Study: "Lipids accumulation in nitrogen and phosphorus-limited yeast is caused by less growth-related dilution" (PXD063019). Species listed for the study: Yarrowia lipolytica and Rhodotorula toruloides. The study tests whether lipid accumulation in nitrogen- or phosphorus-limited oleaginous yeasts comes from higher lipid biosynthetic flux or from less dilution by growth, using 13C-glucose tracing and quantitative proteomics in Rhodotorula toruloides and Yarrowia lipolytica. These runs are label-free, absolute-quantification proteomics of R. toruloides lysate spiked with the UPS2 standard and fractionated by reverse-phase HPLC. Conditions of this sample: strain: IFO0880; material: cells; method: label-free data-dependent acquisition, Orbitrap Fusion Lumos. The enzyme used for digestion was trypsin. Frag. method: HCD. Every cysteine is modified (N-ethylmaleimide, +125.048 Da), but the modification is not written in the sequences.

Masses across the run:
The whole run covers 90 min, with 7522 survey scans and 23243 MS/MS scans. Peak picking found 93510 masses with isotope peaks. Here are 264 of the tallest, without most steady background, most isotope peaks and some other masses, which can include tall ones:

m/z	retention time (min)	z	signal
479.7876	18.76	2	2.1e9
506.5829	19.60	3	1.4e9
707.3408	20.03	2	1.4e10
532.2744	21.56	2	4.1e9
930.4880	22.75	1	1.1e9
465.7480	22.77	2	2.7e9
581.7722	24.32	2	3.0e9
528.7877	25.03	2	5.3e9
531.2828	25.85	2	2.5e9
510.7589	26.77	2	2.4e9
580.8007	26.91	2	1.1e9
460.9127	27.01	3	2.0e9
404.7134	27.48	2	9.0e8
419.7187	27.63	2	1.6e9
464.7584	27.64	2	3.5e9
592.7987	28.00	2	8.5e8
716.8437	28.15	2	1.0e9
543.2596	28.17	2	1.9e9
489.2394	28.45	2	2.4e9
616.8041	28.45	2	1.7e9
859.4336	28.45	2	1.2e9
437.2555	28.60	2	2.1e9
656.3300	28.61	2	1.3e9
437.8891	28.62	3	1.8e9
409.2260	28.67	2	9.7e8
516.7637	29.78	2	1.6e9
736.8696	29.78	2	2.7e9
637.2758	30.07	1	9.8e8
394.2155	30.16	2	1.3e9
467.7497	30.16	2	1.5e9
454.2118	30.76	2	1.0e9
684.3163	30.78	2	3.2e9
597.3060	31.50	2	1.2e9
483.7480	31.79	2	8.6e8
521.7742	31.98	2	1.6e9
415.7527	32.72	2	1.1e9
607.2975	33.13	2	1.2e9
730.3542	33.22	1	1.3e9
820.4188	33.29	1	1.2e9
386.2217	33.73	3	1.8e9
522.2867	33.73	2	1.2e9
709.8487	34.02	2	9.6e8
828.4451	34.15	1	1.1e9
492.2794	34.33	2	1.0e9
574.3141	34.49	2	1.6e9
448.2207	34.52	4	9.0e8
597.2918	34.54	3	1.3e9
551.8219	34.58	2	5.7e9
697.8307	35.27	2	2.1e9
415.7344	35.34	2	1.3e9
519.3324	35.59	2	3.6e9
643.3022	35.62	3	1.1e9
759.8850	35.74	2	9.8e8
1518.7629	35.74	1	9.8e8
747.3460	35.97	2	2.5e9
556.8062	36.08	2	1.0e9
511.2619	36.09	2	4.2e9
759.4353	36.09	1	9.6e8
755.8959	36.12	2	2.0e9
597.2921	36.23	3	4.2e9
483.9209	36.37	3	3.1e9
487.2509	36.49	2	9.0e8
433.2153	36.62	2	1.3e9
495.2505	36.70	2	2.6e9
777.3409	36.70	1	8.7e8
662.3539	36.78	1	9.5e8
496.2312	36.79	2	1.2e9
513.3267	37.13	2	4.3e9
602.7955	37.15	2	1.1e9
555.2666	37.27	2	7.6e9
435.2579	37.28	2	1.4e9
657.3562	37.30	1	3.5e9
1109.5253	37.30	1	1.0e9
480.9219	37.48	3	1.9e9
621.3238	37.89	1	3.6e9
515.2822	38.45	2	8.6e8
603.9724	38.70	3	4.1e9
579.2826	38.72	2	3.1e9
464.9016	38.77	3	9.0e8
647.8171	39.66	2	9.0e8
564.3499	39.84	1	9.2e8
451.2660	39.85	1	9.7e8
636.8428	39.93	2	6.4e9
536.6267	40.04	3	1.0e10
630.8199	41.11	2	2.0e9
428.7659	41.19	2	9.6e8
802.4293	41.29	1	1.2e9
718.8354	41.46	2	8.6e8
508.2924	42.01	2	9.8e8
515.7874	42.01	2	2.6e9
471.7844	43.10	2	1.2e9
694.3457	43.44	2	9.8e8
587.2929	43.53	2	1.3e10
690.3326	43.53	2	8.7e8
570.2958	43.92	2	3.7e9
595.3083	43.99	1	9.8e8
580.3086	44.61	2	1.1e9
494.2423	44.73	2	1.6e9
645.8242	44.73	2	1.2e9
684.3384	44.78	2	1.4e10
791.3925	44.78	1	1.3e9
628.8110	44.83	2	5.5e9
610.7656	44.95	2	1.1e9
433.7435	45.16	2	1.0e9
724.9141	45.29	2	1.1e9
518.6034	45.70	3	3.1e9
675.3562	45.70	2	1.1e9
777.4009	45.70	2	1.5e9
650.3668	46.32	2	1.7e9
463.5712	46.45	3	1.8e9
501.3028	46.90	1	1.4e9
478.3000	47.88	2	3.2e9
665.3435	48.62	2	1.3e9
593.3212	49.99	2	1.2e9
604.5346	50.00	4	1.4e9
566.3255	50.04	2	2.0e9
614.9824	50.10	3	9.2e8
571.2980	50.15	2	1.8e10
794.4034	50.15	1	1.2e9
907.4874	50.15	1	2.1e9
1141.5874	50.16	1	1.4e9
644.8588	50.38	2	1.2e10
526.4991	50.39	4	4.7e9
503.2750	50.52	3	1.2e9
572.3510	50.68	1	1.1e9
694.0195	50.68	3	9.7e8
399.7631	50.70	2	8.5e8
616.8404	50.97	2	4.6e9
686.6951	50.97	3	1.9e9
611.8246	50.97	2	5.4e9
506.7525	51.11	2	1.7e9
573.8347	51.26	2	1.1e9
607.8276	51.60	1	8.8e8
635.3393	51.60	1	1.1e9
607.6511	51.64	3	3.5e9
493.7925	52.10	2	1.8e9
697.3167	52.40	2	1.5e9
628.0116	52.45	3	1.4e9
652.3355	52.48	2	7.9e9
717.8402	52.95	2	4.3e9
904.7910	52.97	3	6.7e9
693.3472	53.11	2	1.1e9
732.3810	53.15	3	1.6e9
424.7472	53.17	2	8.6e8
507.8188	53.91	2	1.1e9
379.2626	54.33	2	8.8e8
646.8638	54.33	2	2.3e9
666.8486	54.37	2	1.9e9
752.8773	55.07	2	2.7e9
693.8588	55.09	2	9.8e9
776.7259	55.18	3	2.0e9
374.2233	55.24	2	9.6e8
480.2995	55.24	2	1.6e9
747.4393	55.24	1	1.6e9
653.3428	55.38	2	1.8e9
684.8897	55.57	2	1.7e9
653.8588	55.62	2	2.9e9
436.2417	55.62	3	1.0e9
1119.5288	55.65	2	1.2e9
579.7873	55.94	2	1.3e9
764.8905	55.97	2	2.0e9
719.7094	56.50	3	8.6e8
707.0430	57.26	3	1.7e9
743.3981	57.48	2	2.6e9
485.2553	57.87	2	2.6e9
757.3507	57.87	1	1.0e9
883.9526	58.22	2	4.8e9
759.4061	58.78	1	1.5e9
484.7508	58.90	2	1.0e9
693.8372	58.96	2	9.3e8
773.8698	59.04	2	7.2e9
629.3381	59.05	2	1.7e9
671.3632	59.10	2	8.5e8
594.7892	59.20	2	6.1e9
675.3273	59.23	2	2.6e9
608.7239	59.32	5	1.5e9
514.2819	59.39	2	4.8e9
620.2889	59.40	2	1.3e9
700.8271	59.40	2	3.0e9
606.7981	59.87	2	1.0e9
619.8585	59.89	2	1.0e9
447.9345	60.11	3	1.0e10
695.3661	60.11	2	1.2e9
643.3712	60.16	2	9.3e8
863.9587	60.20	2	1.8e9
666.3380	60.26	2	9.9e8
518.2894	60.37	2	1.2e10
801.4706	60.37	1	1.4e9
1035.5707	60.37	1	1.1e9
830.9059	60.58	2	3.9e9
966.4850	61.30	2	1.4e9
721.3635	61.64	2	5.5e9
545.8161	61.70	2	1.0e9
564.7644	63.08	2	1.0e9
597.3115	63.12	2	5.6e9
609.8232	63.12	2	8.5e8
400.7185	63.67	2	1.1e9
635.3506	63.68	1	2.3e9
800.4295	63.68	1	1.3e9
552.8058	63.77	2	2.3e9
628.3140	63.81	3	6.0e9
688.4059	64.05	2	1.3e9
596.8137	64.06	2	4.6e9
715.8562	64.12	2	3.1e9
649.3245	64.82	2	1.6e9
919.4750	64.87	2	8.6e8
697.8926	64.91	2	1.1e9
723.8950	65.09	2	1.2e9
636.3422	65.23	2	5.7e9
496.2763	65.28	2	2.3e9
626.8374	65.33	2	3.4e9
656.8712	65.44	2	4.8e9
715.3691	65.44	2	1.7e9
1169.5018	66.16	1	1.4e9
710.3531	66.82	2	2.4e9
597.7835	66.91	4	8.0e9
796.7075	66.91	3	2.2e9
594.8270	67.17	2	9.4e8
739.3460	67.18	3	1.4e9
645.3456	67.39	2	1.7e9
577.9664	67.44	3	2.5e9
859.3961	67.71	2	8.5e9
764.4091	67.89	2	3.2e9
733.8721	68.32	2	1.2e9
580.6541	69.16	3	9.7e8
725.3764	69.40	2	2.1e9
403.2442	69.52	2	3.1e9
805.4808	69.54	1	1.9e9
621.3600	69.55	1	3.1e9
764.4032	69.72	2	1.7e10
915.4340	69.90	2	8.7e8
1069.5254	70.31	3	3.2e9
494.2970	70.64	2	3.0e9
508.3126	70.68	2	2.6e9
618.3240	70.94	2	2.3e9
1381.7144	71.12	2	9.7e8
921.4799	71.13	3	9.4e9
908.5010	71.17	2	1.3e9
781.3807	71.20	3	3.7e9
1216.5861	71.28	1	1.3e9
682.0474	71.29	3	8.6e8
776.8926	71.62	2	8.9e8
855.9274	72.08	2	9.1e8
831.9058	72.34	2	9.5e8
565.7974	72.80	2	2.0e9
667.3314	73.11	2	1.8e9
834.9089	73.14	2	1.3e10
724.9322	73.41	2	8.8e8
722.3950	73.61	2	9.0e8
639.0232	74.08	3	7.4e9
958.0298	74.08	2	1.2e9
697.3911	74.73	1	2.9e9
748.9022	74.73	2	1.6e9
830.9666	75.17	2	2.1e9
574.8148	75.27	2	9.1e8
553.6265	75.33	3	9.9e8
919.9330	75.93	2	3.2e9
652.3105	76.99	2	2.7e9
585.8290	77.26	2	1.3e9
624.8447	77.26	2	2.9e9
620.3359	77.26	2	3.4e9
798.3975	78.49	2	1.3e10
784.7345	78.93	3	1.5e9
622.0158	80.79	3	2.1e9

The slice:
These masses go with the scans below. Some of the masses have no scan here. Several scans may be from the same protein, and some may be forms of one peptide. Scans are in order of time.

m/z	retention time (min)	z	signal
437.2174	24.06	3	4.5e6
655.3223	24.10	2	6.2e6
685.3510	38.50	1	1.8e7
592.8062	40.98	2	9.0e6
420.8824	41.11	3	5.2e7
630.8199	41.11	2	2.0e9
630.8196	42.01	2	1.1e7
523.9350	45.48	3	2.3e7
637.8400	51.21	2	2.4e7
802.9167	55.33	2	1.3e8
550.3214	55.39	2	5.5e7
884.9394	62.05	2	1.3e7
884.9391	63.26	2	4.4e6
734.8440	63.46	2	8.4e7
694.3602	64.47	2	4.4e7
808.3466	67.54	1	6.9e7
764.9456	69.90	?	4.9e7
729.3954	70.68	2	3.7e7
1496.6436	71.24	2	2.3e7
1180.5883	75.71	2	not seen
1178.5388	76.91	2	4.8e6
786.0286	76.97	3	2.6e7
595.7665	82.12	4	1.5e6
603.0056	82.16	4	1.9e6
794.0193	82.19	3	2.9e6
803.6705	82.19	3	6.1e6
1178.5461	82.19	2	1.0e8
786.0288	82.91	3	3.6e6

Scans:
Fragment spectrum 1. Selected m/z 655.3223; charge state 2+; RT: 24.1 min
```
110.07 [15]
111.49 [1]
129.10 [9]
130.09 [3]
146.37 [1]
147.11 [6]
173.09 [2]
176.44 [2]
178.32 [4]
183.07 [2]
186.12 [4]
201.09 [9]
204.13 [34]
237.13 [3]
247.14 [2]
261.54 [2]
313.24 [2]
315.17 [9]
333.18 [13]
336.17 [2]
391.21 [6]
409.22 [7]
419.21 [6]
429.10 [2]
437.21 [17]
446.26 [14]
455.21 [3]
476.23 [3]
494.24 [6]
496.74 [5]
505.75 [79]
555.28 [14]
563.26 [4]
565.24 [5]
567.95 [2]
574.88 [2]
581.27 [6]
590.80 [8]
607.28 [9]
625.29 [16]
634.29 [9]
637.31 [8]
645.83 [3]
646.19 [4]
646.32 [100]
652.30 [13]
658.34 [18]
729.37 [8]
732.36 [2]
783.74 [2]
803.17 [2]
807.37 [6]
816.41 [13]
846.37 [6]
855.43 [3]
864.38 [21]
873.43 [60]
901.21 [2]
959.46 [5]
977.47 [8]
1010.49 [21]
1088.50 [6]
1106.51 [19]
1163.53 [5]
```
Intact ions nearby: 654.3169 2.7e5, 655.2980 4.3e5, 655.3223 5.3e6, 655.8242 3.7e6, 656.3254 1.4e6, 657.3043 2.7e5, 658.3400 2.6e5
Putative IDs:
1) EAVHGSAPDIEGK [99%]
From: Isocitrate dehydrogenase [NAD] subunit 2, mitochondrial (RHTO0S_02e01750g, A0A061AFQ9)
Labelled peaks: [(147.11, "y1"), (204.13, "y2"), (333.18, "y3"), (446.26, "y4"), (658.34, "y6"), (729.37, "y7"), (816.41, "y8"), (873.43, "y9"), (1010.49, "y10"), (505.75, "y10 2+"), (555.28, "y11 2+"), (590.80, "y12 2+"), (201.09, "b2"), (437.21, "b4"), (494.24, "b5"), (581.27, "b6"), (652.30, "b7"), (864.38, "b9"), (977.47, "b10"), (1106.51, "b11"), (1163.53, "b12"), (129.10, "y1-H2O"), (130.09, "y1-NH3"), (186.12, "y2-H2O"), (315.17, "y3-H2O"), (855.43, "y9-H2O"), (496.74, "y10-H2O 2+"), (183.07, "b2-H2O"), (419.21, "b4-H2O"), (476.23, "b5-H2O"), (563.26, "b6-H2O"), (634.29, "b7-H2O"), (846.37, "b9-H2O"), (959.46, "b10-H2O"), (1088.50, "b11-H2O"), (173.09, "a2"), (409.22, "a4"), (646.32, "precursor-H2O 2+"), (237.13, "internal VH"), (455.21, "internal PDIE"), (110.07, "Imm-H")]

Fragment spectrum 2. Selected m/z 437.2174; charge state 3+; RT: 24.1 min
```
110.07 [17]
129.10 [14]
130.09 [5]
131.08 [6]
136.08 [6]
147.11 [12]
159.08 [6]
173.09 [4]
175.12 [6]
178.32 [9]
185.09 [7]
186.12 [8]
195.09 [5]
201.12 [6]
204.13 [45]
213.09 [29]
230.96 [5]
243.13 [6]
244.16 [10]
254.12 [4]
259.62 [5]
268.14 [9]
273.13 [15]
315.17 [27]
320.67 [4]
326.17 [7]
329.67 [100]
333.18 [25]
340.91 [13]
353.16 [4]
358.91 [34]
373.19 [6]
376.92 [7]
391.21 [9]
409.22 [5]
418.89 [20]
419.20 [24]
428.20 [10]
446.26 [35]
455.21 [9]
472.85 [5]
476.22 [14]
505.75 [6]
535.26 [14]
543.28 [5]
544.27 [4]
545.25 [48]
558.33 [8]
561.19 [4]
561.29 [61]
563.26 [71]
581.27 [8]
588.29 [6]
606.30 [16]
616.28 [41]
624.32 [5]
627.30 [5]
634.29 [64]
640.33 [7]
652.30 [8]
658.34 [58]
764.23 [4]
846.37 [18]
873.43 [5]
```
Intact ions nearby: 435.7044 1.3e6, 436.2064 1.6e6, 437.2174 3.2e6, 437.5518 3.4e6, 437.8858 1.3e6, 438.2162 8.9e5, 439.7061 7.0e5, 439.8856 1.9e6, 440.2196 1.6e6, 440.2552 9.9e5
Same neutral mass as scan 1, in a different charge state and at about the same time. Shared peaks include that scan's b7, y1, y2, y3, y4, y6, y9 and y10 2+.
Putative IDs:
1) EAVHGSAPDIEGK [99%]
From: Isocitrate dehydrogenase [NAD] subunit 2, mitochondrial (RHTO0S_02e01750g, A0A061AFQ9)
Labelled peaks: [(147.11, "y1"), (204.13, "y2"), (333.18, "y3"), (446.26, "y4"), (561.29, "y5"), (658.34, "y6"), (329.67, "y6 2+"), (873.43, "y9"), (505.75, "y10 2+"), (581.27, "b6"), (652.30, "b7"), (129.10, "y1-H2O"), (130.09, "y1-NH3"), (186.12, "y2-H2O"), (315.17, "y3-H2O"), (543.28, "y5-H2O"), (544.27, "y5-NH3"), (640.33, "y6-H2O"), (320.67, "y6-H2O 2+"), (419.20, "b4-H2O"), (476.22, "b5-H2O"), (563.26, "b6-H2O"), (634.29, "b7-H2O"), (846.37, "b9-H2O"), (173.09, "a2"), (131.08, "internal SA-CO"), (159.08, "internal SA"), (185.09, "internal PD-CO"), (195.09, "internal HG"), (213.09, "internal PD"), (243.13, "internal IE"), (326.17, "internal PDI"), (353.16, "internal HGSA"), (455.21, "internal PDIE"), (110.07, "Imm-H")]

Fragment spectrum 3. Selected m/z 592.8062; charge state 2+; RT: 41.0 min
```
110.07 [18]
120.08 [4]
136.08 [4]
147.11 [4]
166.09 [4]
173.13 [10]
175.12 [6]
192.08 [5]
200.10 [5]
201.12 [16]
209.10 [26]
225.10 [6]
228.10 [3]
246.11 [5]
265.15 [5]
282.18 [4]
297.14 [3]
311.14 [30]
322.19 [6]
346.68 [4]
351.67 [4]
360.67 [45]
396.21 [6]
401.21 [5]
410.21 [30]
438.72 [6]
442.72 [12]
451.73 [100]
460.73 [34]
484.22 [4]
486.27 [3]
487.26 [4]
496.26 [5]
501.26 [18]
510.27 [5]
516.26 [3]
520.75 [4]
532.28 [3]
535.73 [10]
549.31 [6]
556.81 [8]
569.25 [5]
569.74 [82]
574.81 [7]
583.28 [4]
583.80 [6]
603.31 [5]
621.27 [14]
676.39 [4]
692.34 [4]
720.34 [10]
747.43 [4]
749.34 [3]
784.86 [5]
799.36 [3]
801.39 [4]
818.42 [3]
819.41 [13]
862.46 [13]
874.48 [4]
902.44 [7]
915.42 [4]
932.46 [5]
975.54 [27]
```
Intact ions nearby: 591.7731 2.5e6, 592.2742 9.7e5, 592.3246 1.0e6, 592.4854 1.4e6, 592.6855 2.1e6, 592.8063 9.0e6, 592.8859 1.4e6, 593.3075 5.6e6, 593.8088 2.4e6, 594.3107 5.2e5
Putative IDs:
1) HSTTGHVVTVF [99%]
From: RHTO0S07e03070g1_1 (FGENESH: predicted gene_7.72, A0A061B724)
Labelled peaks: [(166.09, "y1"), (265.15, "y2"), (225.10, "b2"), (484.22, "b5"), (621.27, "b6"), (311.14, "b6 2+"), (720.34, "b7"), (360.67, "b7 2+"), (819.41, "b8"), (410.21, "b8 2+"), (460.73, "b9 2+"), (510.27, "b10 2+"), (351.67, "b7-H2O 2+"), (401.21, "b8-H2O 2+"), (451.73, "b9-H2O 2+"), (501.26, "b10-H2O 2+"), (583.80, "precursor-H2O 2+"), (173.13, "internal VT-CO"), (201.12, "internal VT"), (110.07, "Imm-H"), (120.08, "Imm-F")]

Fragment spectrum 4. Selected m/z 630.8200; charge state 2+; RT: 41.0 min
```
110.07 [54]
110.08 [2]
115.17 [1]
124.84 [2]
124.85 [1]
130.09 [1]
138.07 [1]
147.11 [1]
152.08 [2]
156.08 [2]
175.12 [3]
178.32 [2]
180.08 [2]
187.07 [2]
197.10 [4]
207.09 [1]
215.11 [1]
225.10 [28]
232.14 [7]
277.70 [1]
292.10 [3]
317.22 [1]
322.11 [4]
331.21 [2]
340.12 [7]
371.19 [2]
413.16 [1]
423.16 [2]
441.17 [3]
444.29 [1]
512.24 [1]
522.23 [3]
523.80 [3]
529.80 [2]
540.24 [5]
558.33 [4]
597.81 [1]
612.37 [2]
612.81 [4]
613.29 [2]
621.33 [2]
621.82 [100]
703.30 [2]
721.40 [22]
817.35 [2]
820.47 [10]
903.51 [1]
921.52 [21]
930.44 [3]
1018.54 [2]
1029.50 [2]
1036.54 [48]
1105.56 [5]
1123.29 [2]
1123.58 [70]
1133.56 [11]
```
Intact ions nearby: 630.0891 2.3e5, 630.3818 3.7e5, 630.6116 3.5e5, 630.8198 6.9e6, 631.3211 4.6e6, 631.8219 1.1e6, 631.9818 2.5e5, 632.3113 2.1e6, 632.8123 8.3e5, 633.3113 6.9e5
Putative IDs:
1) HSDTVYNLVGR [99%]
From: RHTO0S07e03070g1_1 (FGENESH: predicted gene_7.72, A0A061B724)
Labelled peaks: [(175.12, "y1"), (232.14, "y2"), (331.21, "y3"), (444.29, "y4"), (558.33, "y5"), (721.40, "y6"), (820.47, "y7"), (921.52, "y8"), (1036.54, "y9"), (1123.58, "y10"), (225.10, "b2"), (340.12, "b3"), (441.17, "b4"), (540.24, "b5"), (703.30, "b6"), (817.35, "b7"), (930.44, "b8"), (1029.50, "b9"), (215.11, "y2-NH3"), (903.51, "y8-H2O"), (1018.54, "y9-H2O"), (1105.56, "y10-H2O"), (207.09, "b2-H2O"), (322.11, "b3-H2O"), (423.16, "b4-H2O"), (522.23, "b5-H2O"), (197.10, "a2"), (512.24, "a5"), (621.82, "precursor-H2O 2+"), (110.07, "Imm-H")]

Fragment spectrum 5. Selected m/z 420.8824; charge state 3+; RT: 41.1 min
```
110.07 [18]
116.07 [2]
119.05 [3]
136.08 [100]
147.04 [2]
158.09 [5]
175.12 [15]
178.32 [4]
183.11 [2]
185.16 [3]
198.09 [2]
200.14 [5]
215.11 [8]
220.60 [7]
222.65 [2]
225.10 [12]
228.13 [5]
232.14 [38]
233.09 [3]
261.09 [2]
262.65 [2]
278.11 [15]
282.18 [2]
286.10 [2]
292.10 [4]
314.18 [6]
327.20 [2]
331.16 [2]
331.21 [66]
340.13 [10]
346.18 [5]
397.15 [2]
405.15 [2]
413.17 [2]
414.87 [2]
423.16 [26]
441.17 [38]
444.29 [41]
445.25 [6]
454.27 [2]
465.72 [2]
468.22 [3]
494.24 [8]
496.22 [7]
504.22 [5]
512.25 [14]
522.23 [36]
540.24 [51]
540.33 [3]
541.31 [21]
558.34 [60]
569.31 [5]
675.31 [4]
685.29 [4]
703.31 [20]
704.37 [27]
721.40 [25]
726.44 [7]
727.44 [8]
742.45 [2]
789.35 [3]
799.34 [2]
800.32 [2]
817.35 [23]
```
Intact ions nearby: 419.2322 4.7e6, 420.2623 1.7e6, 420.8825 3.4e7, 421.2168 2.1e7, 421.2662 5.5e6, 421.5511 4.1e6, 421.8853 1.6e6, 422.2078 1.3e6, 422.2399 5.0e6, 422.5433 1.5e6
Same neutral mass as scan 4, at another charge and at about the same time. Shared peaks include that scan's b6, b7, y1, y2, y3, y4, y5 and y6.
Putative IDs:
1) HSDTVYNLVGR [99%]
From: RHTO0S07e03070g1_1 (FGENESH: predicted gene_7.72, A0A061B724)
Labelled peaks: [(175.12, "y1"), (232.14, "y2"), (331.21, "y3"), (444.29, "y4"), (222.65, "y4 2+"), (558.34, "y5"), (721.40, "y6"), (225.10, "b2"), (340.13, "b3"), (441.17, "b4"), (540.24, "b5"), (703.31, "b6"), (817.35, "b7"), (465.72, "b8 2+"), (158.09, "y1-NH3"), (215.11, "y2-NH3"), (314.18, "y3-NH3"), (541.31, "y5-NH3"), (704.37, "y6-NH3"), (423.16, "b4-H2O"), (522.23, "b5-H2O"), (685.29, "b6-H2O"), (799.34, "b7-H2O"), (800.32, "b7-NH3"), (512.25, "a5"), (675.31, "a6"), (789.35, "a7"), (200.14, "internal NL-CO"), (228.13, "internal NL"), (278.11, "internal YN"), (327.20, "internal NLV"), (110.07, "Imm-H"), (136.08, "Imm-Y")]

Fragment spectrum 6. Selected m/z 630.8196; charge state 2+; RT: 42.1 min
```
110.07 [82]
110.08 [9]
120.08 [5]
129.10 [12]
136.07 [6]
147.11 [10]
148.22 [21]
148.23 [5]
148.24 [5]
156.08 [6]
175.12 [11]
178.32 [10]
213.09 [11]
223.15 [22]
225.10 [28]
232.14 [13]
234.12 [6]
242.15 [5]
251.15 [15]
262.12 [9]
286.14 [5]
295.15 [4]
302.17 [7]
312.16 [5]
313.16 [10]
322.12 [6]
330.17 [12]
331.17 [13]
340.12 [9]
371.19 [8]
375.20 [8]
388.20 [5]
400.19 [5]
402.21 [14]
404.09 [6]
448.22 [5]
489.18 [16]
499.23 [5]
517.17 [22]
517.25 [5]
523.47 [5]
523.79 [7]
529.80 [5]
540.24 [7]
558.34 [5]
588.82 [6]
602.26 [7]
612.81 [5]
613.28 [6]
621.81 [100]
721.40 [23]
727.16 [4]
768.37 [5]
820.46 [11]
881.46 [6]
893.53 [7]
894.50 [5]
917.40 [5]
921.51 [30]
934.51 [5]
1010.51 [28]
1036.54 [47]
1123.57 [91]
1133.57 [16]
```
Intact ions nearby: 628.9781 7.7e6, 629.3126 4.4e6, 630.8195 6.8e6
The same neutral mass as scan 5, at another charge. Recurring here: scan 5's b2, b3, b5, y1, y2, y5 and y6.
Putative IDs:
1) HSDTVYNLVGR [99%]
From: RHTO0S07e03070g1_1 (FGENESH: predicted gene_7.72, A0A061B724)
Labelled peaks: [(175.12, "y1"), (232.14, "y2"), (558.34, "y5"), (721.40, "y6"), (820.46, "y7"), (921.51, "y8"), (1036.54, "y9"), (1123.57, "y10"), (225.10, "b2"), (340.12, "b3"), (540.24, "b5"), (322.12, "b3-H2O"), (621.81, "precursor-H2O 2+"), (110.07, "Imm-H"), (136.07, "Imm-Y")]

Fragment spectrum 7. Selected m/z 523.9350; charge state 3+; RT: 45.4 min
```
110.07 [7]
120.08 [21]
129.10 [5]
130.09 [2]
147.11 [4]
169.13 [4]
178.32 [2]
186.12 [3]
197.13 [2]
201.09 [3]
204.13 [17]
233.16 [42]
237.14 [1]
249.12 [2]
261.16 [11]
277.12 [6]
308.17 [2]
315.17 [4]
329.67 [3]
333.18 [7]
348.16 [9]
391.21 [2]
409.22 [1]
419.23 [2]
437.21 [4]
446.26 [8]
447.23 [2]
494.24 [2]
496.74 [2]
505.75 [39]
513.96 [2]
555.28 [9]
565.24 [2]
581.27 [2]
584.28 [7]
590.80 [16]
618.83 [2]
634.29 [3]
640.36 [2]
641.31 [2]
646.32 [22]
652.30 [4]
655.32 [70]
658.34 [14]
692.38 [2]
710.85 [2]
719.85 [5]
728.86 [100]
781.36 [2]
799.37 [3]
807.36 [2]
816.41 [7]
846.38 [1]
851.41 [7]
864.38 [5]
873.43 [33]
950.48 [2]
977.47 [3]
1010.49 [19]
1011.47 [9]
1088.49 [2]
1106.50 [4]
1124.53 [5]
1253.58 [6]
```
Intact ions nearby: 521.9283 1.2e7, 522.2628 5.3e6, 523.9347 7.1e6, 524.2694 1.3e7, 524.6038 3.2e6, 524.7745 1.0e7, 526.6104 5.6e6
Relative to scan 2, this peptide measures about 260.15 Da heavier. The peaks in common include that scan's y1, y2, y3, y4, y6, y6 2+, y9 and y10 2+.
Putative IDs:
1) IFEAVHGSAPDIEGK [99%]
From: Isocitrate dehydrogenase [NAD] subunit 2, mitochondrial (RHTO0S_02e01750g, A0A061AFQ9)
Labelled peaks: [(147.11, "y1"), (204.13, "y2"), (333.18, "y3"), (446.26, "y4"), (658.34, "y6"), (329.67, "y6 2+"), (816.41, "y8"), (873.43, "y9"), (1010.49, "y10"), (505.75, "y10 2+"), (555.28, "y11 2+"), (590.80, "y12 2+"), (655.32, "y13 2+"), (437.21, "y13 3+"), (728.86, "y14 2+"), (261.16, "b2"), (1124.53, "b11"), (129.10, "y1-H2O"), (130.09, "y1-NH3"), (186.12, "y2-H2O"), (315.17, "y3-H2O"), (496.74, "y10-H2O 2+"), (646.32, "y13-H2O 2+"), (719.85, "y14-H2O 2+"), (233.16, "a2"), (201.09, "internal EA"), (237.14, "internal VH"), (249.12, "internal FE-CO"), (277.12, "internal FE"), (308.17, "internal AVH"), (348.16, "internal FEA"), (110.07, "Imm-H"), (120.08, "Imm-F")]

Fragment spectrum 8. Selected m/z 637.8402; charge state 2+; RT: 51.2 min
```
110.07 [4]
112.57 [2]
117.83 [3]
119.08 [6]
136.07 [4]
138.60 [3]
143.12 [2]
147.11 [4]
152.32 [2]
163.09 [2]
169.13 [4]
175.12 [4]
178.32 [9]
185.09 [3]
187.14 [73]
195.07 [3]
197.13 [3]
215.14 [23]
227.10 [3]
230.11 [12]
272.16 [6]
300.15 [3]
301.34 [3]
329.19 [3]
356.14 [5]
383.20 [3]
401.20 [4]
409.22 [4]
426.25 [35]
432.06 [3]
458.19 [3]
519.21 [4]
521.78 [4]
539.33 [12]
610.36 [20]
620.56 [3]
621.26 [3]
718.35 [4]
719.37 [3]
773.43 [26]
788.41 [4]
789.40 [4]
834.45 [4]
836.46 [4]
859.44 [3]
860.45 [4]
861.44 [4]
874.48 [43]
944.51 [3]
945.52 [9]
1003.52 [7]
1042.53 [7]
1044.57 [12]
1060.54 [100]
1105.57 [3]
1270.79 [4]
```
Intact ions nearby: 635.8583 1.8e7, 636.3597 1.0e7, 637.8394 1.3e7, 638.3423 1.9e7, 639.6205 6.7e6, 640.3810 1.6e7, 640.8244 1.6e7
Putative IDs:
1) TLGETYALPGPR [99%]
From: RHTO0S07e03070g1_1 (FGENESH: predicted gene_7.72, A0A061B724)
Labelled peaks: [(175.12, "y1"), (329.19, "y3"), (426.25, "y4"), (539.33, "y5"), (610.36, "y6"), (773.43, "y7"), (874.48, "y8"), (1060.54, "y10"), (215.14, "b2"), (272.16, "b3"), (401.20, "b4"), (409.22, "y4-NH3"), (1042.53, "y10-H2O"), (197.13, "b2-H2O"), (187.14, "a2"), (300.15, "internal LGE"), (136.07, "Imm-Y")]

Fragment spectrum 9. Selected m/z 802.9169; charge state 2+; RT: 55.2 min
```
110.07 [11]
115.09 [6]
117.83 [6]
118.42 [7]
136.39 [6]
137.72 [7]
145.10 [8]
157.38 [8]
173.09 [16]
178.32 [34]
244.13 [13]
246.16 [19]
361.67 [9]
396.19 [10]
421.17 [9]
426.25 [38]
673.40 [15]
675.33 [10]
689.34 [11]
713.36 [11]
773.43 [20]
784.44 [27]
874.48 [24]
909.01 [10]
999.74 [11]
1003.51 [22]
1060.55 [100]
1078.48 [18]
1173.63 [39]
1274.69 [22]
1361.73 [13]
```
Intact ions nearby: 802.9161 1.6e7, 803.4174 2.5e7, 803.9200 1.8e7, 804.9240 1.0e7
Relative to scan 8, the neutral mass is about 330.15 Da heavier. Recurring here: scan 8's y4, y7, y8 and y10.
Putative IDs:
1) TAASTLGETYALPGPR [99%]
From: RHTO0S07e03070g1_1 (FGENESH: predicted gene_7.72, A0A061B724)
Labelled peaks: [(426.25, "y4"), (773.43, "y7"), (874.48, "y8"), (1003.51, "y9"), (1060.55, "y10"), (1173.63, "y11"), (1274.69, "y12"), (1361.73, "y13"), (173.09, "b2"), (244.13, "b3"), (713.36, "b8-H2O"), (145.10, "a2")]

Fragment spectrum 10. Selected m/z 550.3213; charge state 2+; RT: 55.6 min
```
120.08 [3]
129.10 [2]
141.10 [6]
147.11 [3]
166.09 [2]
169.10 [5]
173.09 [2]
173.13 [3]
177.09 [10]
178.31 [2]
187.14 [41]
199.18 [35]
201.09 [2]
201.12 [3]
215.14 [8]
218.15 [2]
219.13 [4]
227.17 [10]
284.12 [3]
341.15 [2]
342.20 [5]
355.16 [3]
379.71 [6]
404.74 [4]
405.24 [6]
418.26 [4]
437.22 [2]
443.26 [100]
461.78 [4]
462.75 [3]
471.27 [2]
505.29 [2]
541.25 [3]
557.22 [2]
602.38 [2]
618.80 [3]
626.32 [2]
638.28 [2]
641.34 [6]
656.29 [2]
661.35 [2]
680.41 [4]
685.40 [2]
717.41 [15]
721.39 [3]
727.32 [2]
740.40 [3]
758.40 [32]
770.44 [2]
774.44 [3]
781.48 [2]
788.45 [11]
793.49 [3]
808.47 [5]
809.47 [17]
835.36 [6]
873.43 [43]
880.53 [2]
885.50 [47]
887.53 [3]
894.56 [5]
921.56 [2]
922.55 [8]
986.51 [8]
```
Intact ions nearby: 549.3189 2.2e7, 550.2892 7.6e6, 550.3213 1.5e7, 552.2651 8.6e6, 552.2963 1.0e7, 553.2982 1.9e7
Putative IDs:
1) TIPADAIASIK [99%]
From: Isocitrate dehydrogenase [NAD] subunit 2, mitochondrial (RHTO0S_02e01750g, A0A061AFQ9)
Labelled peaks: [(147.11, "y1"), (418.26, "y4"), (602.38, "y6"), (717.41, "y7"), (788.45, "y8"), (885.50, "y9"), (443.26, "y9 2+"), (215.14, "b2"), (129.10, "y1-H2O"), (770.44, "y8-H2O"), (187.14, "a2"), (141.10, "internal PA-CO"), (169.10, "internal PA"), (173.13, "internal SI-CO"), (201.12, "internal SI"), (284.12, "internal PAD"), (355.16, "internal PADA")]

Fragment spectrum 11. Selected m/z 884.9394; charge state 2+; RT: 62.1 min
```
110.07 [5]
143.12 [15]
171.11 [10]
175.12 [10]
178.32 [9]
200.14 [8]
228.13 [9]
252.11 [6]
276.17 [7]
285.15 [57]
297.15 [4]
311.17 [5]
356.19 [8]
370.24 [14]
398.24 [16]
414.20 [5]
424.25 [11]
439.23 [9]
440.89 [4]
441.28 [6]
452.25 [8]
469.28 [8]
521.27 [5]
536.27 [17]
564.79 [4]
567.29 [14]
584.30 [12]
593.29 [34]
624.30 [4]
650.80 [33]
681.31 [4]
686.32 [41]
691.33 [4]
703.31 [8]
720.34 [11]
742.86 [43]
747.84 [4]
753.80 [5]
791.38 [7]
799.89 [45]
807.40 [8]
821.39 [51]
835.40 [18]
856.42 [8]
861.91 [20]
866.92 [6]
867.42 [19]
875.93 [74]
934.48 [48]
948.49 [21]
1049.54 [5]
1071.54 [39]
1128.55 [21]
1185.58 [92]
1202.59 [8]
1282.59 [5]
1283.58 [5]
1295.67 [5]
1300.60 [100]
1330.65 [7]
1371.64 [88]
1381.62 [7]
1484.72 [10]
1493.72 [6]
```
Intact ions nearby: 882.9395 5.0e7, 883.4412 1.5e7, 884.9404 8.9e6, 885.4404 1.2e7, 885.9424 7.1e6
Putative IDs: unknown

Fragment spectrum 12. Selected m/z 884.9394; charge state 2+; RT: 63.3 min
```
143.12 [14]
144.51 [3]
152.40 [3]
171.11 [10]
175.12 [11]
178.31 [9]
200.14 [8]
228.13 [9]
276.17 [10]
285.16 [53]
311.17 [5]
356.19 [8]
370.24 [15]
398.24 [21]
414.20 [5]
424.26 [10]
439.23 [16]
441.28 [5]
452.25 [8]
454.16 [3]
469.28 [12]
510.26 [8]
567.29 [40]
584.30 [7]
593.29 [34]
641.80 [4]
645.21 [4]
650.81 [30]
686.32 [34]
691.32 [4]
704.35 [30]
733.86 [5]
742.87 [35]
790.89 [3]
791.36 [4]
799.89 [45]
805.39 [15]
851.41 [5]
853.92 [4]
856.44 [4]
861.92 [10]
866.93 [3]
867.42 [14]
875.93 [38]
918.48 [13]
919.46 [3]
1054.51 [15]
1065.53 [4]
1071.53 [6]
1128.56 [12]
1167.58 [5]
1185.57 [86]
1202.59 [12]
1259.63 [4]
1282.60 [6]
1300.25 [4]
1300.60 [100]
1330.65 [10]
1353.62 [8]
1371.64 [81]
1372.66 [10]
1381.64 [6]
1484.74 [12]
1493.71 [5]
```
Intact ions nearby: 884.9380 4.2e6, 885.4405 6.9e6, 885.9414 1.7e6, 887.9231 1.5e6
Putative IDs: unassigned

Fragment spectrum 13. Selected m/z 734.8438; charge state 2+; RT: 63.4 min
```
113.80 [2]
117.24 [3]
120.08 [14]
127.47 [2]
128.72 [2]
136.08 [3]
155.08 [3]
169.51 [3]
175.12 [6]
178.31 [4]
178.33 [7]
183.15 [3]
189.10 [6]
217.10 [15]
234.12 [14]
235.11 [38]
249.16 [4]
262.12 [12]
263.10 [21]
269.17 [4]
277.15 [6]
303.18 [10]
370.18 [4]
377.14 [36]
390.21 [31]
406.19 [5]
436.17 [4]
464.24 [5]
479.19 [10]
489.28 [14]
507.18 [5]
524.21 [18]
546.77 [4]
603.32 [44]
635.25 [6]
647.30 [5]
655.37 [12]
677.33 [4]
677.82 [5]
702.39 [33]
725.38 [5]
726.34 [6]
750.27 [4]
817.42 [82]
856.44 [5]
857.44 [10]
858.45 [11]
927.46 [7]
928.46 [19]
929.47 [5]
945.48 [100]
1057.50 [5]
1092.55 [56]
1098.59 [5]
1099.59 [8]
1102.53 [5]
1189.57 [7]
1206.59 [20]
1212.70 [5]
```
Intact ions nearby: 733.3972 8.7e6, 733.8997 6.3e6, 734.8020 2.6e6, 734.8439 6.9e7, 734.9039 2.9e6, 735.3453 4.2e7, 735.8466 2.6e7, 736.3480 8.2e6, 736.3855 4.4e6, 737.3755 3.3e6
Putative IDs:
1) N[Deamidated]FNFQDVNVSGAR [95%]
From: RHTO0S07e03070g1_1 (FGENESH: predicted gene_7.72, A0A061B724)
Labelled peaks: [(175.12, "y1"), (303.18, "y3"), (390.21, "y4"), (489.28, "y5"), (603.32, "y6"), (702.39, "y7"), (817.42, "y8"), (945.48, "y9"), (1092.55, "y10"), (546.77, "y10 2+"), (1206.59, "y11"), (677.33, "y12 2+"), (263.10, "b2"), (377.14, "b3"), (524.21, "b4"), (927.46, "y9-H2O"), (928.46, "y9-NH3"), (464.24, "y9-H2O 2+"), (1189.57, "y11-NH3"), (507.18, "b4-NH3"), (635.25, "b5-NH3"), (750.27, "b6-NH3"), (235.11, "a2"), (234.12, "internal FN-CO"), (262.12, "internal FN"), (120.08, "Imm-F")]

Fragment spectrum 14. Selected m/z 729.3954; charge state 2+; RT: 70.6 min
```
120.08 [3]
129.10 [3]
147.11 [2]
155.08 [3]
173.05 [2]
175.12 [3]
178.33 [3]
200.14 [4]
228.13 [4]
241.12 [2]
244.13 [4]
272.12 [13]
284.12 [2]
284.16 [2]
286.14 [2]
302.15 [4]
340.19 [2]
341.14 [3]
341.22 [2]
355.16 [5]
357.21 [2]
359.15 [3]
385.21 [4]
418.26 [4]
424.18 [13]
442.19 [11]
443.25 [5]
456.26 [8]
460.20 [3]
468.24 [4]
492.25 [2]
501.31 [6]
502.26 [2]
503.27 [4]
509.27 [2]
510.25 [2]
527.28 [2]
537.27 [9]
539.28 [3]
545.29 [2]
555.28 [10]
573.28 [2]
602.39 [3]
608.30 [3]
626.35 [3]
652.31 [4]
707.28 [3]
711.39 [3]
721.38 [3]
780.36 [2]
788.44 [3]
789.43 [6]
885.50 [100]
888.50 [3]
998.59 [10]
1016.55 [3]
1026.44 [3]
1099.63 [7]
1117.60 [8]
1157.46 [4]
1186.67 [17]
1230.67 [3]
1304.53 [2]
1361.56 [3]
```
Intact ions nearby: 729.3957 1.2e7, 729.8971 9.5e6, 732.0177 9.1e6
Against scan 10, this peptide measures about 358.15 Da heavier. Recurring here: that scan's y1, y4, y6, y8, y9 and y9 2+. Moved by the same mass: that scan's b2 to 573.28 (b6 here).
Putative IDs:
1) DGVSTIPADAIASIK [99%]
From: Isocitrate dehydrogenase [NAD] subunit 2, mitochondrial (RHTO0S_02e01750g, A0A061AFQ9)
Labelled peaks: [(147.11, "y1"), (418.26, "y4"), (602.39, "y6"), (788.44, "y8"), (885.50, "y9"), (443.25, "y9 2+"), (998.59, "y10"), (1099.63, "y11"), (1186.67, "y12"), (173.05, "b2"), (272.12, "b3"), (359.15, "b4"), (460.20, "b5"), (573.28, "b6"), (129.10, "y1-H2O"), (341.14, "b4-H2O"), (442.19, "b5-H2O"), (555.28, "b6-H2O"), (244.13, "a3"), (545.29, "a6"), (284.12, "internal PAD"), (355.16, "internal PADA"), (468.24, "internal PADAI"), (539.28, "internal PADAIA")]

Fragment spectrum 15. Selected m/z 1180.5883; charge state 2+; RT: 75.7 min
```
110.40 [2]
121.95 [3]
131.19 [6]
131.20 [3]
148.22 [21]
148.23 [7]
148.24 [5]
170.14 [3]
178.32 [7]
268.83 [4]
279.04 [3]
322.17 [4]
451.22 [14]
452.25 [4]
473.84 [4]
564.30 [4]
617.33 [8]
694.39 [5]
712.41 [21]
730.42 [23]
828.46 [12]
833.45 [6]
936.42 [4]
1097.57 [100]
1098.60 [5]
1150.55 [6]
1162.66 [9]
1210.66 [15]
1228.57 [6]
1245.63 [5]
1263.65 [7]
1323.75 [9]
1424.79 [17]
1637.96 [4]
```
Putative IDs:
1) TNADGTYNVTLIPGDGIGPEISR [60%]
From: Isocitrate dehydrogenase [NAD] subunit 2, mitochondrial (RHTO0S_02e01750g, A0A061AFQ9), if the peptide is right
Labelled peaks: [(828.46, "y8"), (1097.57, "y11"), (1210.66, "y12"), (1323.75, "y13"), (1424.79, "y14"), (936.42, "b9"), (1150.55, "b11"), (1263.65, "b12"), (1245.63, "b12-H2O")]

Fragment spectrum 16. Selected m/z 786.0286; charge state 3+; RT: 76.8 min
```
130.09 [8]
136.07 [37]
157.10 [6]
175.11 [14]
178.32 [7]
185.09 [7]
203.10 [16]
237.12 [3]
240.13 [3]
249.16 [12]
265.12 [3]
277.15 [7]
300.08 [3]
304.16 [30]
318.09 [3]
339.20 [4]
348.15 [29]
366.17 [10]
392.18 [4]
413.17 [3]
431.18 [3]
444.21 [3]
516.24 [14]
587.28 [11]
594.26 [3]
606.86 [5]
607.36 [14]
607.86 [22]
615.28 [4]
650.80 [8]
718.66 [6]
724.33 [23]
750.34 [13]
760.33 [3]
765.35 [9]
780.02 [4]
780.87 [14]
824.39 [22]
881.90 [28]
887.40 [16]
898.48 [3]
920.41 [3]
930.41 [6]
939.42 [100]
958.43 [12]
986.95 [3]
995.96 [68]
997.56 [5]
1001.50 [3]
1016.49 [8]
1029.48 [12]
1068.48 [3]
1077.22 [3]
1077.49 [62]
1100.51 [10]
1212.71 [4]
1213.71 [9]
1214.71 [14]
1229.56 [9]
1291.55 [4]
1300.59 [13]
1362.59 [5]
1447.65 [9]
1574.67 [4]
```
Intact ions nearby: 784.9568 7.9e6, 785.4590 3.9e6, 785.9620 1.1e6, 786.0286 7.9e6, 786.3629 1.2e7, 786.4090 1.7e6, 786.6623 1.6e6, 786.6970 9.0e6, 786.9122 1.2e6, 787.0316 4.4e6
Putative IDs:
1) TTYLDDSLFAEAAAHYAPDER [99%]
From: FGENESH: predicted gene_5.20 protein (FGENESH: predicted gene_5.20, A0A0K3CA34)
Labelled peaks: [(304.16, "y2"), (516.24, "y4"), (587.28, "y5"), (750.34, "y6"), (887.40, "y7"), (444.21, "y7 2+"), (958.43, "y8"), (1029.48, "y9"), (1100.51, "y10"), (1229.56, "y11"), (615.28, "y11 2+"), (1300.59, "y12"), (650.80, "y12 2+"), (1447.65, "y13"), (724.33, "y13 2+"), (780.87, "y14 2+"), (824.39, "y15 2+"), (881.90, "y16 2+"), (939.42, "y17 2+"), (995.96, "y18 2+"), (1077.49, "y19 2+"), (718.66, "y19 3+"), (203.10, "b2"), (366.17, "b3"), (930.41, "y17-H2O 2+"), (986.95, "y18-H2O 2+"), (1068.48, "y19-H2O 2+"), (185.09, "b2-H2O"), (348.15, "b3-H2O"), (175.11, "a2"), (780.02, "precursor-H2O 3+"), (237.12, "internal TY-CO"), (249.16, "internal YL-CO"), (265.12, "internal TY"), (277.15, "internal YL"), (300.08, "internal DDS-H2O"), (318.09, "internal DDS"), (392.18, "internal YLD"), (413.17, "internal APDE"), (431.18, "internal LDDS"), (136.07, "Imm-Y")]

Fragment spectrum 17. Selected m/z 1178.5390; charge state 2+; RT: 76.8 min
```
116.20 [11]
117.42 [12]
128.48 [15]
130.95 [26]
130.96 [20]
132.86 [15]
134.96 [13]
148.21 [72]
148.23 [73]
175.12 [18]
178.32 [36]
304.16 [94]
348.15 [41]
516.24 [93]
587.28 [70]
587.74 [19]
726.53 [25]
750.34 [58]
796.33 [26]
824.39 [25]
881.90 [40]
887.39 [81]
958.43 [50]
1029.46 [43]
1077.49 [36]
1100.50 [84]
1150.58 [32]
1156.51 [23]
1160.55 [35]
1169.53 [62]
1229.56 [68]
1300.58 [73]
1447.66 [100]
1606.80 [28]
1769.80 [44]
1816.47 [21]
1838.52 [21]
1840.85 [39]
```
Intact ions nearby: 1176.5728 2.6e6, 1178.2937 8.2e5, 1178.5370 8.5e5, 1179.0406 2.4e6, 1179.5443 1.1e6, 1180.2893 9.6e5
Same neutral mass as scan 16, in a different charge state and at about the same time. The peaks in common include that scan's y9, y10, y11, y12, y13, y15 2+, y16 2+ and y19 2+.
Putative IDs:
1) TTYLDDSLFAEAAAHYAPDER [99%]
From: FGENESH: predicted gene_5.20 protein (FGENESH: predicted gene_5.20, A0A0K3CA34)
Labelled peaks: [(175.12, "y1"), (304.16, "y2"), (516.24, "y4"), (587.28, "y5"), (750.34, "y6"), (887.39, "y7"), (958.43, "y8"), (1029.46, "y9"), (1100.50, "y10"), (1229.56, "y11"), (1300.58, "y12"), (1447.66, "y13"), (824.39, "y15 2+"), (881.90, "y16 2+"), (1077.49, "y19 2+"), (796.33, "b7"), (1769.80, "b16"), (1840.85, "b17"), (348.15, "b3-H2O"), (1169.53, "precursor-H2O 2+")]

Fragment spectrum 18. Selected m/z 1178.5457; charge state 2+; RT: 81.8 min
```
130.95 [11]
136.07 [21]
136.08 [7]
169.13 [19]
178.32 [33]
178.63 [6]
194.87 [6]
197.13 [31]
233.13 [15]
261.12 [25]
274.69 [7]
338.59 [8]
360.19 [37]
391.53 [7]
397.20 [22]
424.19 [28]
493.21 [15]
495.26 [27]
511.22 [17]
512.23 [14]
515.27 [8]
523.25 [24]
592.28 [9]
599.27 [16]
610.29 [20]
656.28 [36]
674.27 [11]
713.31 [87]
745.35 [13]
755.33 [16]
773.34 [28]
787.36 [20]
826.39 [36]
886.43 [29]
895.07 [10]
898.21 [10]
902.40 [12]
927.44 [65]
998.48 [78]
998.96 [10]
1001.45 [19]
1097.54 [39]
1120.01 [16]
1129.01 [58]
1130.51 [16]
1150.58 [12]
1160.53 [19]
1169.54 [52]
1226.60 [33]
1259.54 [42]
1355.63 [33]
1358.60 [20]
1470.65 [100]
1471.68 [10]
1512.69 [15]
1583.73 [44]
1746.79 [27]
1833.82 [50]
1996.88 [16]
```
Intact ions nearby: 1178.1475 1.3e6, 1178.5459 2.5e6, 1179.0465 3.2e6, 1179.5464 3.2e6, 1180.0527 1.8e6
Putative IDs:
1) VPYYSYIDEEVATLGGSDSYK [99%]
From: Proteophosphoglycan ppg4 (AAT19DRAFT_10993, A0A2S9ZYJ9)
Labelled peaks: [(397.20, "y3"), (512.23, "y4"), (599.27, "y5"), (656.28, "y6"), (713.31, "y7"), (826.39, "y8"), (927.44, "y9"), (998.48, "y10"), (1097.54, "y11"), (1226.60, "y12"), (1355.63, "y13"), (1470.65, "y14"), (1583.73, "y15"), (1746.79, "y16"), (1833.82, "y17"), (1996.88, "y18"), (998.96, "y18 2+"), (1129.01, "y20 2+"), (197.13, "b2"), (360.19, "b3"), (523.25, "b4"), (610.29, "b5"), (773.34, "b6"), (886.43, "b7"), (1001.45, "b8"), (1130.51, "b9"), (1259.54, "b10"), (1358.60, "b11"), (1120.01, "y20-H2O 2+"), (592.28, "b5-H2O"), (755.33, "b6-H2O"), (1512.69, "b13-H2O"), (169.13, "a2"), (495.26, "a4"), (745.35, "a6"), (1169.54, "precursor-H2O 2+"), (233.13, "internal PY-CO"), (261.12, "internal PY"), (424.19, "internal PYY"), (511.22, "internal PYYS"), (674.27, "internal PYYSY"), (787.36, "internal PYYSYI"), (136.07, "Imm-Y")]

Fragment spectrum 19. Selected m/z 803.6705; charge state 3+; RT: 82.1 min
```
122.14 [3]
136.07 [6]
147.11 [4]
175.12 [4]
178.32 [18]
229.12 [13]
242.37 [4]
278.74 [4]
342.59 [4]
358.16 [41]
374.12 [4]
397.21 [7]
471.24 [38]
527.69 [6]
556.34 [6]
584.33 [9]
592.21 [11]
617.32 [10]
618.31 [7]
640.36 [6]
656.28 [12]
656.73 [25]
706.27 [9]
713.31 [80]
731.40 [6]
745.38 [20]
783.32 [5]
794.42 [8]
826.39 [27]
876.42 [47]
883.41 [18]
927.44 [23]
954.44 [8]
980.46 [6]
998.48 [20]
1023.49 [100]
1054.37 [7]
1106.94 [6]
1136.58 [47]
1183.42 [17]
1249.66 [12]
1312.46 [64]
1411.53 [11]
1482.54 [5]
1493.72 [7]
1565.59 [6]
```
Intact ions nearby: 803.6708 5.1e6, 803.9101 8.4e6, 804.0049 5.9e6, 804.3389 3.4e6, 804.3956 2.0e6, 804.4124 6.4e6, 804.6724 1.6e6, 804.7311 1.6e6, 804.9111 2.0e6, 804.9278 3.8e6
Compared with scan 18, this peptide measures about 52.91 Da heavier. Recurring here: scan 18's y3, y6, y7, y8, y9 and y10. Moved by the same mass: scan 18's b8 to 1054.37, b9 to 1183.42, b10 to 1312.46, b11 to 1411.53.
Putative IDs:
1) VPYYSYIDEEVATLGGSDSYK with an iron(III) ion in place of three protons (+52.911 Da); the site is not settled [90%]
From: Proteophosphoglycan ppg4 (AAT19DRAFT_10993, A0A2S9ZYJ9)
Labelled peaks: [(147.11, "y1"), (397.21, "y3"), (656.28, "y6"), (713.31, "y7"), (826.39, "y8"), (927.44, "y9"), (998.48, "y10"), (1106.94, "y19 2+"), (1054.37, "b8"), (1183.42, "b9"), (1312.46, "b10"), (1411.53, "b11"), (980.46, "y10-H2O"), (1565.59, "b13-H2O"), (358.16, "internal EEV"), (136.07, "Imm-Y")]

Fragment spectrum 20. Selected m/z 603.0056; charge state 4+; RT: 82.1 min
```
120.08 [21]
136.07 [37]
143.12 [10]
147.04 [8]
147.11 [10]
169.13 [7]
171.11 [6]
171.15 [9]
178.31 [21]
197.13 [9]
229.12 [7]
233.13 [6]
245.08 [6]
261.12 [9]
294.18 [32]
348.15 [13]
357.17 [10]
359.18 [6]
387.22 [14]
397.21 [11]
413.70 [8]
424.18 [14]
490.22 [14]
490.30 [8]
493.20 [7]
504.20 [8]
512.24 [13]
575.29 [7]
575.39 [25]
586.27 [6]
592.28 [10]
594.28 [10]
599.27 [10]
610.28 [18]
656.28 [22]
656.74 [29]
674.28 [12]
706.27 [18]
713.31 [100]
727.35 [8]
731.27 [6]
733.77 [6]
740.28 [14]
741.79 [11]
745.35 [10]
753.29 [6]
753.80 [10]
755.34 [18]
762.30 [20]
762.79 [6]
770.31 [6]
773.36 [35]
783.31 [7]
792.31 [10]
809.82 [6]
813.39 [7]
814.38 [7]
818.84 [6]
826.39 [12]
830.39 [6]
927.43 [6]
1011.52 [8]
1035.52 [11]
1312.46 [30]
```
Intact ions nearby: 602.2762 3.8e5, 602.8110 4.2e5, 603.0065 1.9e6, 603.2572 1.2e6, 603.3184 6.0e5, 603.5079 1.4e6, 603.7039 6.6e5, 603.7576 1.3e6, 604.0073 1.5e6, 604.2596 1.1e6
The same neutral mass as scan 19, at another charge and at about the same time. Shared peaks include scan 19's b10, y1, y3, y6, y7, y8 and y9.
Putative IDs:
1) VPYYSYIDEEVATLGGSDSYK plus an iron(III) ion in place of three protons (+52.911 Da), site not determined [90%]
From: Proteophosphoglycan ppg4 (AAT19DRAFT_10993, A0A2S9ZYJ9)
Labelled peaks: [(147.11, "y1"), (397.21, "y3"), (512.24, "y4"), (599.27, "y5"), (656.28, "y6"), (713.31, "y7"), (826.39, "y8"), (413.70, "y8 2+"), (927.43, "y9"), (762.30, "y14 2+"), (818.84, "y15 2+"), (197.13, "b2"), (610.28, "b5"), (773.36, "b6"), (1312.46, "b10"), (348.15, "y7-H2O 2+"), (753.29, "y14-H2O 2+"), (809.82, "y15-H2O 2+"), (592.28, "b5-H2O"), (755.34, "b6-H2O"), (169.13, "a2"), (745.35, "a6"), (143.12, "internal VA-CO"), (171.11, "internal VA"), (229.12, "internal EV"), (233.13, "internal PY-CO"), (261.12, "internal PY"), (424.18, "internal PYY"), (674.28, "internal PYYSY"), (136.07, "Imm-Y")]

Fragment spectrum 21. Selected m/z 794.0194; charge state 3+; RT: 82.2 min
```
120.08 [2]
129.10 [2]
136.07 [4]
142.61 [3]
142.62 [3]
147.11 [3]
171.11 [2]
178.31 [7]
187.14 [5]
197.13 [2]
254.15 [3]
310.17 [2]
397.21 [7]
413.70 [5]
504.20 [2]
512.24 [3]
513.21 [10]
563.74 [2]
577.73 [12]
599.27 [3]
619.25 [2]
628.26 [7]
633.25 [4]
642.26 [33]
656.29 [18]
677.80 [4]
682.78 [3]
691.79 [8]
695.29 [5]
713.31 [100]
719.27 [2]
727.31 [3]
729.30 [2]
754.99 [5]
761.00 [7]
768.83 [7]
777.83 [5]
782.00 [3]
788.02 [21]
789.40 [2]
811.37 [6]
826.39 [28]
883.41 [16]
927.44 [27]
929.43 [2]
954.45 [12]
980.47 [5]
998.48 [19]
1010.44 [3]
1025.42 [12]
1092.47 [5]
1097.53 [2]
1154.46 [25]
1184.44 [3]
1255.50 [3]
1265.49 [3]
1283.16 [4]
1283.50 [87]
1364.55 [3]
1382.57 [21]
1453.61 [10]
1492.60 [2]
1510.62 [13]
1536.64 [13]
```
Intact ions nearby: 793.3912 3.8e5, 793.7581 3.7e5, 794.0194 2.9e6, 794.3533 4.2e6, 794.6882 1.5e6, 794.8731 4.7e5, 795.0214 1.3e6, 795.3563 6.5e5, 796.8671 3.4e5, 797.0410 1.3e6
Compared with scan 18, the neutral mass is about 23.96 Da heavier. Recurring here: that scan's y4, y5, y6, y7, y8, y9, y10 and y11. Moved by the same mass: scan 18's b8 to 1025.42, b9 to 1154.46, b10 to 1283.50, b11 to 1382.57.
Putative IDs:
1) VPYYSYIDEEVATLGGSDSYK plus an aluminium ion in place of three protons (+23.958 Da), site not determined [90%]
From: Proteophosphoglycan ppg4 (AAT19DRAFT_10993, A0A2S9ZYJ9)
Labelled peaks: [(147.11, "y1"), (310.17, "y2"), (397.21, "y3"), (512.24, "y4"), (599.27, "y5"), (656.29, "y6"), (713.31, "y7"), (826.39, "y8"), (413.70, "y8 2+"), (927.44, "y9"), (998.48, "y10"), (1097.53, "y11"), (1092.47, "y19 2+"), (197.13, "b2"), (1025.42, "b8"), (1154.46, "b9"), (1283.50, "b10"), (1382.57, "b11"), (1453.61, "b12"), (129.10, "y1-H2O"), (695.29, "y7-H2O"), (980.47, "y10-H2O"), (1265.49, "b10-H2O"), (1364.55, "b11-H2O"), (1536.64, "b13-H2O"), (1255.50, "a10"), (788.02, "precursor-H2O 3+"), (171.11, "internal VA"), (136.07, "Imm-Y")]

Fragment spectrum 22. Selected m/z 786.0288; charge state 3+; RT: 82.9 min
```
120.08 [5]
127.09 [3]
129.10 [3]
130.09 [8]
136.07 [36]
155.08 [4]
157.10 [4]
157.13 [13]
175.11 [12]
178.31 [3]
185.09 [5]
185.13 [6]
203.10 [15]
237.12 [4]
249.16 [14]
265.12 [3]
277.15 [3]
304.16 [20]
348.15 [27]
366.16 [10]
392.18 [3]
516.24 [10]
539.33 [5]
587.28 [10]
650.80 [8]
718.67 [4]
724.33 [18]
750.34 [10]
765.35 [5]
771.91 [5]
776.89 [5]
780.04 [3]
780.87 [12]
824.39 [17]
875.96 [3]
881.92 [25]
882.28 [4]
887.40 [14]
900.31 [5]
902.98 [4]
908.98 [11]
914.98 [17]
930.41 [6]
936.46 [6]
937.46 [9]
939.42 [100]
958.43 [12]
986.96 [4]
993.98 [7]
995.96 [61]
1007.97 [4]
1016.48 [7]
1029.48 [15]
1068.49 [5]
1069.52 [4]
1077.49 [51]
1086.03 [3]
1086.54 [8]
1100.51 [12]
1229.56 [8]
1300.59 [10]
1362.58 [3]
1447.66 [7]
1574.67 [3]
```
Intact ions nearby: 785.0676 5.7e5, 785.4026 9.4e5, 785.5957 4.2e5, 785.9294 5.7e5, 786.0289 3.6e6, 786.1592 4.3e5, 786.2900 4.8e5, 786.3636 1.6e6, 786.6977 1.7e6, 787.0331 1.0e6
The same precursor as scan 16, but 6 min later. Shared peaks include scan 16's y13 2+, y14 2+, y15 2+, y16 2+, y17 2+, y18 2+, y19 2+ and y19 3+.
Putative IDs:
1) TTYLDDSLFAEAAAHYAPDER [99%]
From: FGENESH: predicted gene_5.20 protein (FGENESH: predicted gene_5.20, A0A0K3CA34)
Labelled peaks: [(304.16, "y2"), (516.24, "y4"), (587.28, "y5"), (750.34, "y6"), (887.40, "y7"), (958.43, "y8"), (1029.48, "y9"), (1100.51, "y10"), (1229.56, "y11"), (1300.59, "y12"), (650.80, "y12 2+"), (1447.66, "y13"), (724.33, "y13 2+"), (780.87, "y14 2+"), (824.39, "y15 2+"), (881.92, "y16 2+"), (939.42, "y17 2+"), (995.96, "y18 2+"), (1077.49, "y19 2+"), (718.67, "y19 3+"), (203.10, "b2"), (366.16, "b3"), (930.41, "y17-H2O 2+"), (986.96, "y18-H2O 2+"), (1068.49, "y19-H2O 2+"), (185.09, "b2-H2O"), (348.15, "b3-H2O"), (175.11, "a2"), (780.04, "precursor-H2O 3+"), (237.12, "internal TY-CO"), (249.16, "internal YL-CO"), (265.12, "internal TY"), (277.15, "internal YL"), (392.18, "internal YLD"), (120.08, "Imm-F"), (136.07, "Imm-Y")]

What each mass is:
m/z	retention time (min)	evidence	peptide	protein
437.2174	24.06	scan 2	EAVHGSAPDIEGK	Isocitrate dehydrogenase [NAD] subunit 2, mitochondrial (A0A061AFQ9)
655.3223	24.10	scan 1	EAVHGSAPDIEGK	Isocitrate dehydrogenase [NAD] subunit 2, mitochondrial (A0A061AFQ9)
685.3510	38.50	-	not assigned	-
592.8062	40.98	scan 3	HSTTGHVVTVF	RHTO0S07e03070g1_1 (A0A061B724)
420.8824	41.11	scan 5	HSDTVYNLVGR	RHTO0S07e03070g1_1 (A0A061B724)
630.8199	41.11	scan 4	HSDTVYNLVGR	RHTO0S07e03070g1_1 (A0A061B724)
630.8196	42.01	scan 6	HSDTVYNLVGR	RHTO0S07e03070g1_1 (A0A061B724)
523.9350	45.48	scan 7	IFEAVHGSAPDIEGK	Isocitrate dehydrogenase [NAD] subunit 2, mitochondrial (A0A061AFQ9)
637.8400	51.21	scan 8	TLGETYALPGPR	RHTO0S07e03070g1_1 (A0A061B724)
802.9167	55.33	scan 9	TAASTLGETYALPGPR	RHTO0S07e03070g1_1 (A0A061B724)
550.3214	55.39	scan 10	TIPADAIASIK	Isocitrate dehydrogenase [NAD] subunit 2, mitochondrial (A0A061AFQ9)
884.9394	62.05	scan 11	not assigned	-
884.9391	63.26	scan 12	not assigned	-
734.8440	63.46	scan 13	N[Deamidated]FNFQDVNVSGAR	RHTO0S07e03070g1_1 (A0A061B724)
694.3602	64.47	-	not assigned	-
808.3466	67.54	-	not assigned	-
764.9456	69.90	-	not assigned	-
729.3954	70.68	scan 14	DGVSTIPADAIASIK	Isocitrate dehydrogenase [NAD] subunit 2, mitochondrial (A0A061AFQ9)
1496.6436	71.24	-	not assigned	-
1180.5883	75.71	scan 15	TNADGTYNVTLIPGDGIGPEISR (uncertain)	Isocitrate dehydrogenase [NAD] subunit 2, mitochondrial (A0A061AFQ9), if the peptide is right
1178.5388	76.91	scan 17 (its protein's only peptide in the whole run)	TTYLDDSLFAEAAAHYAPDER	FGENESH: predicted gene_5.20 protein (A0A0K3CA34) (rests on one peptide)
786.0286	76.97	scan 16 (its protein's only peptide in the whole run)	TTYLDDSLFAEAAAHYAPDER	FGENESH: predicted gene_5.20 protein (A0A0K3CA34) (rests on one peptide)
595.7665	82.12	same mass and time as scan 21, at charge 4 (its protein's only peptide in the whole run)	VPYYSYIDEEVATLGGSDSYK with an aluminium ion in place of three protons (+23.958 Da); the site is not settled	Proteophosphoglycan ppg4 (A0A2S9ZYJ9) (rests on one peptide)
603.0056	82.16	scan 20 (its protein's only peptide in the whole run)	VPYYSYIDEEVATLGGSDSYK plus an iron(III) ion in place of three protons (+52.911 Da), site not determined	Proteophosphoglycan ppg4 (A0A2S9ZYJ9) (rests on one peptide)
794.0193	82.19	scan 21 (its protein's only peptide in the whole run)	VPYYSYIDEEVATLGGSDSYK + an aluminium ion in place of three protons (+23.958 Da) (site open)	Proteophosphoglycan ppg4 (A0A2S9ZYJ9) (rests on one peptide)
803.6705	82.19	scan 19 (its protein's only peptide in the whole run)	VPYYSYIDEEVATLGGSDSYK with an iron(III) ion in place of three protons (+52.911 Da) (unlocalised)	Proteophosphoglycan ppg4 (A0A2S9ZYJ9) (rests on one peptide)
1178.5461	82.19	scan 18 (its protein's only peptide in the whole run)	VPYYSYIDEEVATLGGSDSYK	Proteophosphoglycan ppg4 (A0A2S9ZYJ9) (rests on one peptide)
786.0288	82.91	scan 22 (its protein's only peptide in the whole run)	TTYLDDSLFAEAAAHYAPDER	FGENESH: predicted gene_5.20 protein (A0A0K3CA34) (rests on one peptide)

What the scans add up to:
- Scans 1, 2, 7, 10 and 14: 4 peptides of Isocitrate dehydrogenase [NAD] subunit 2, mitochondrial (RHTO0S_02e01750g, A0A061AFQ9). These scans cover residues 84-98 and 295-309 of its 371 residues. Scan 15 may belong here too.
- Scans 3, 4, 5, 6, 8, 9 and 13: 5 peptides of RHTO0S07e03070g1_1 (FGENESH: predicted gene_7.72, A0A061B724). These scans cover residues 50-60, 122-132, 138-150 and 251-266 of its 379 residues.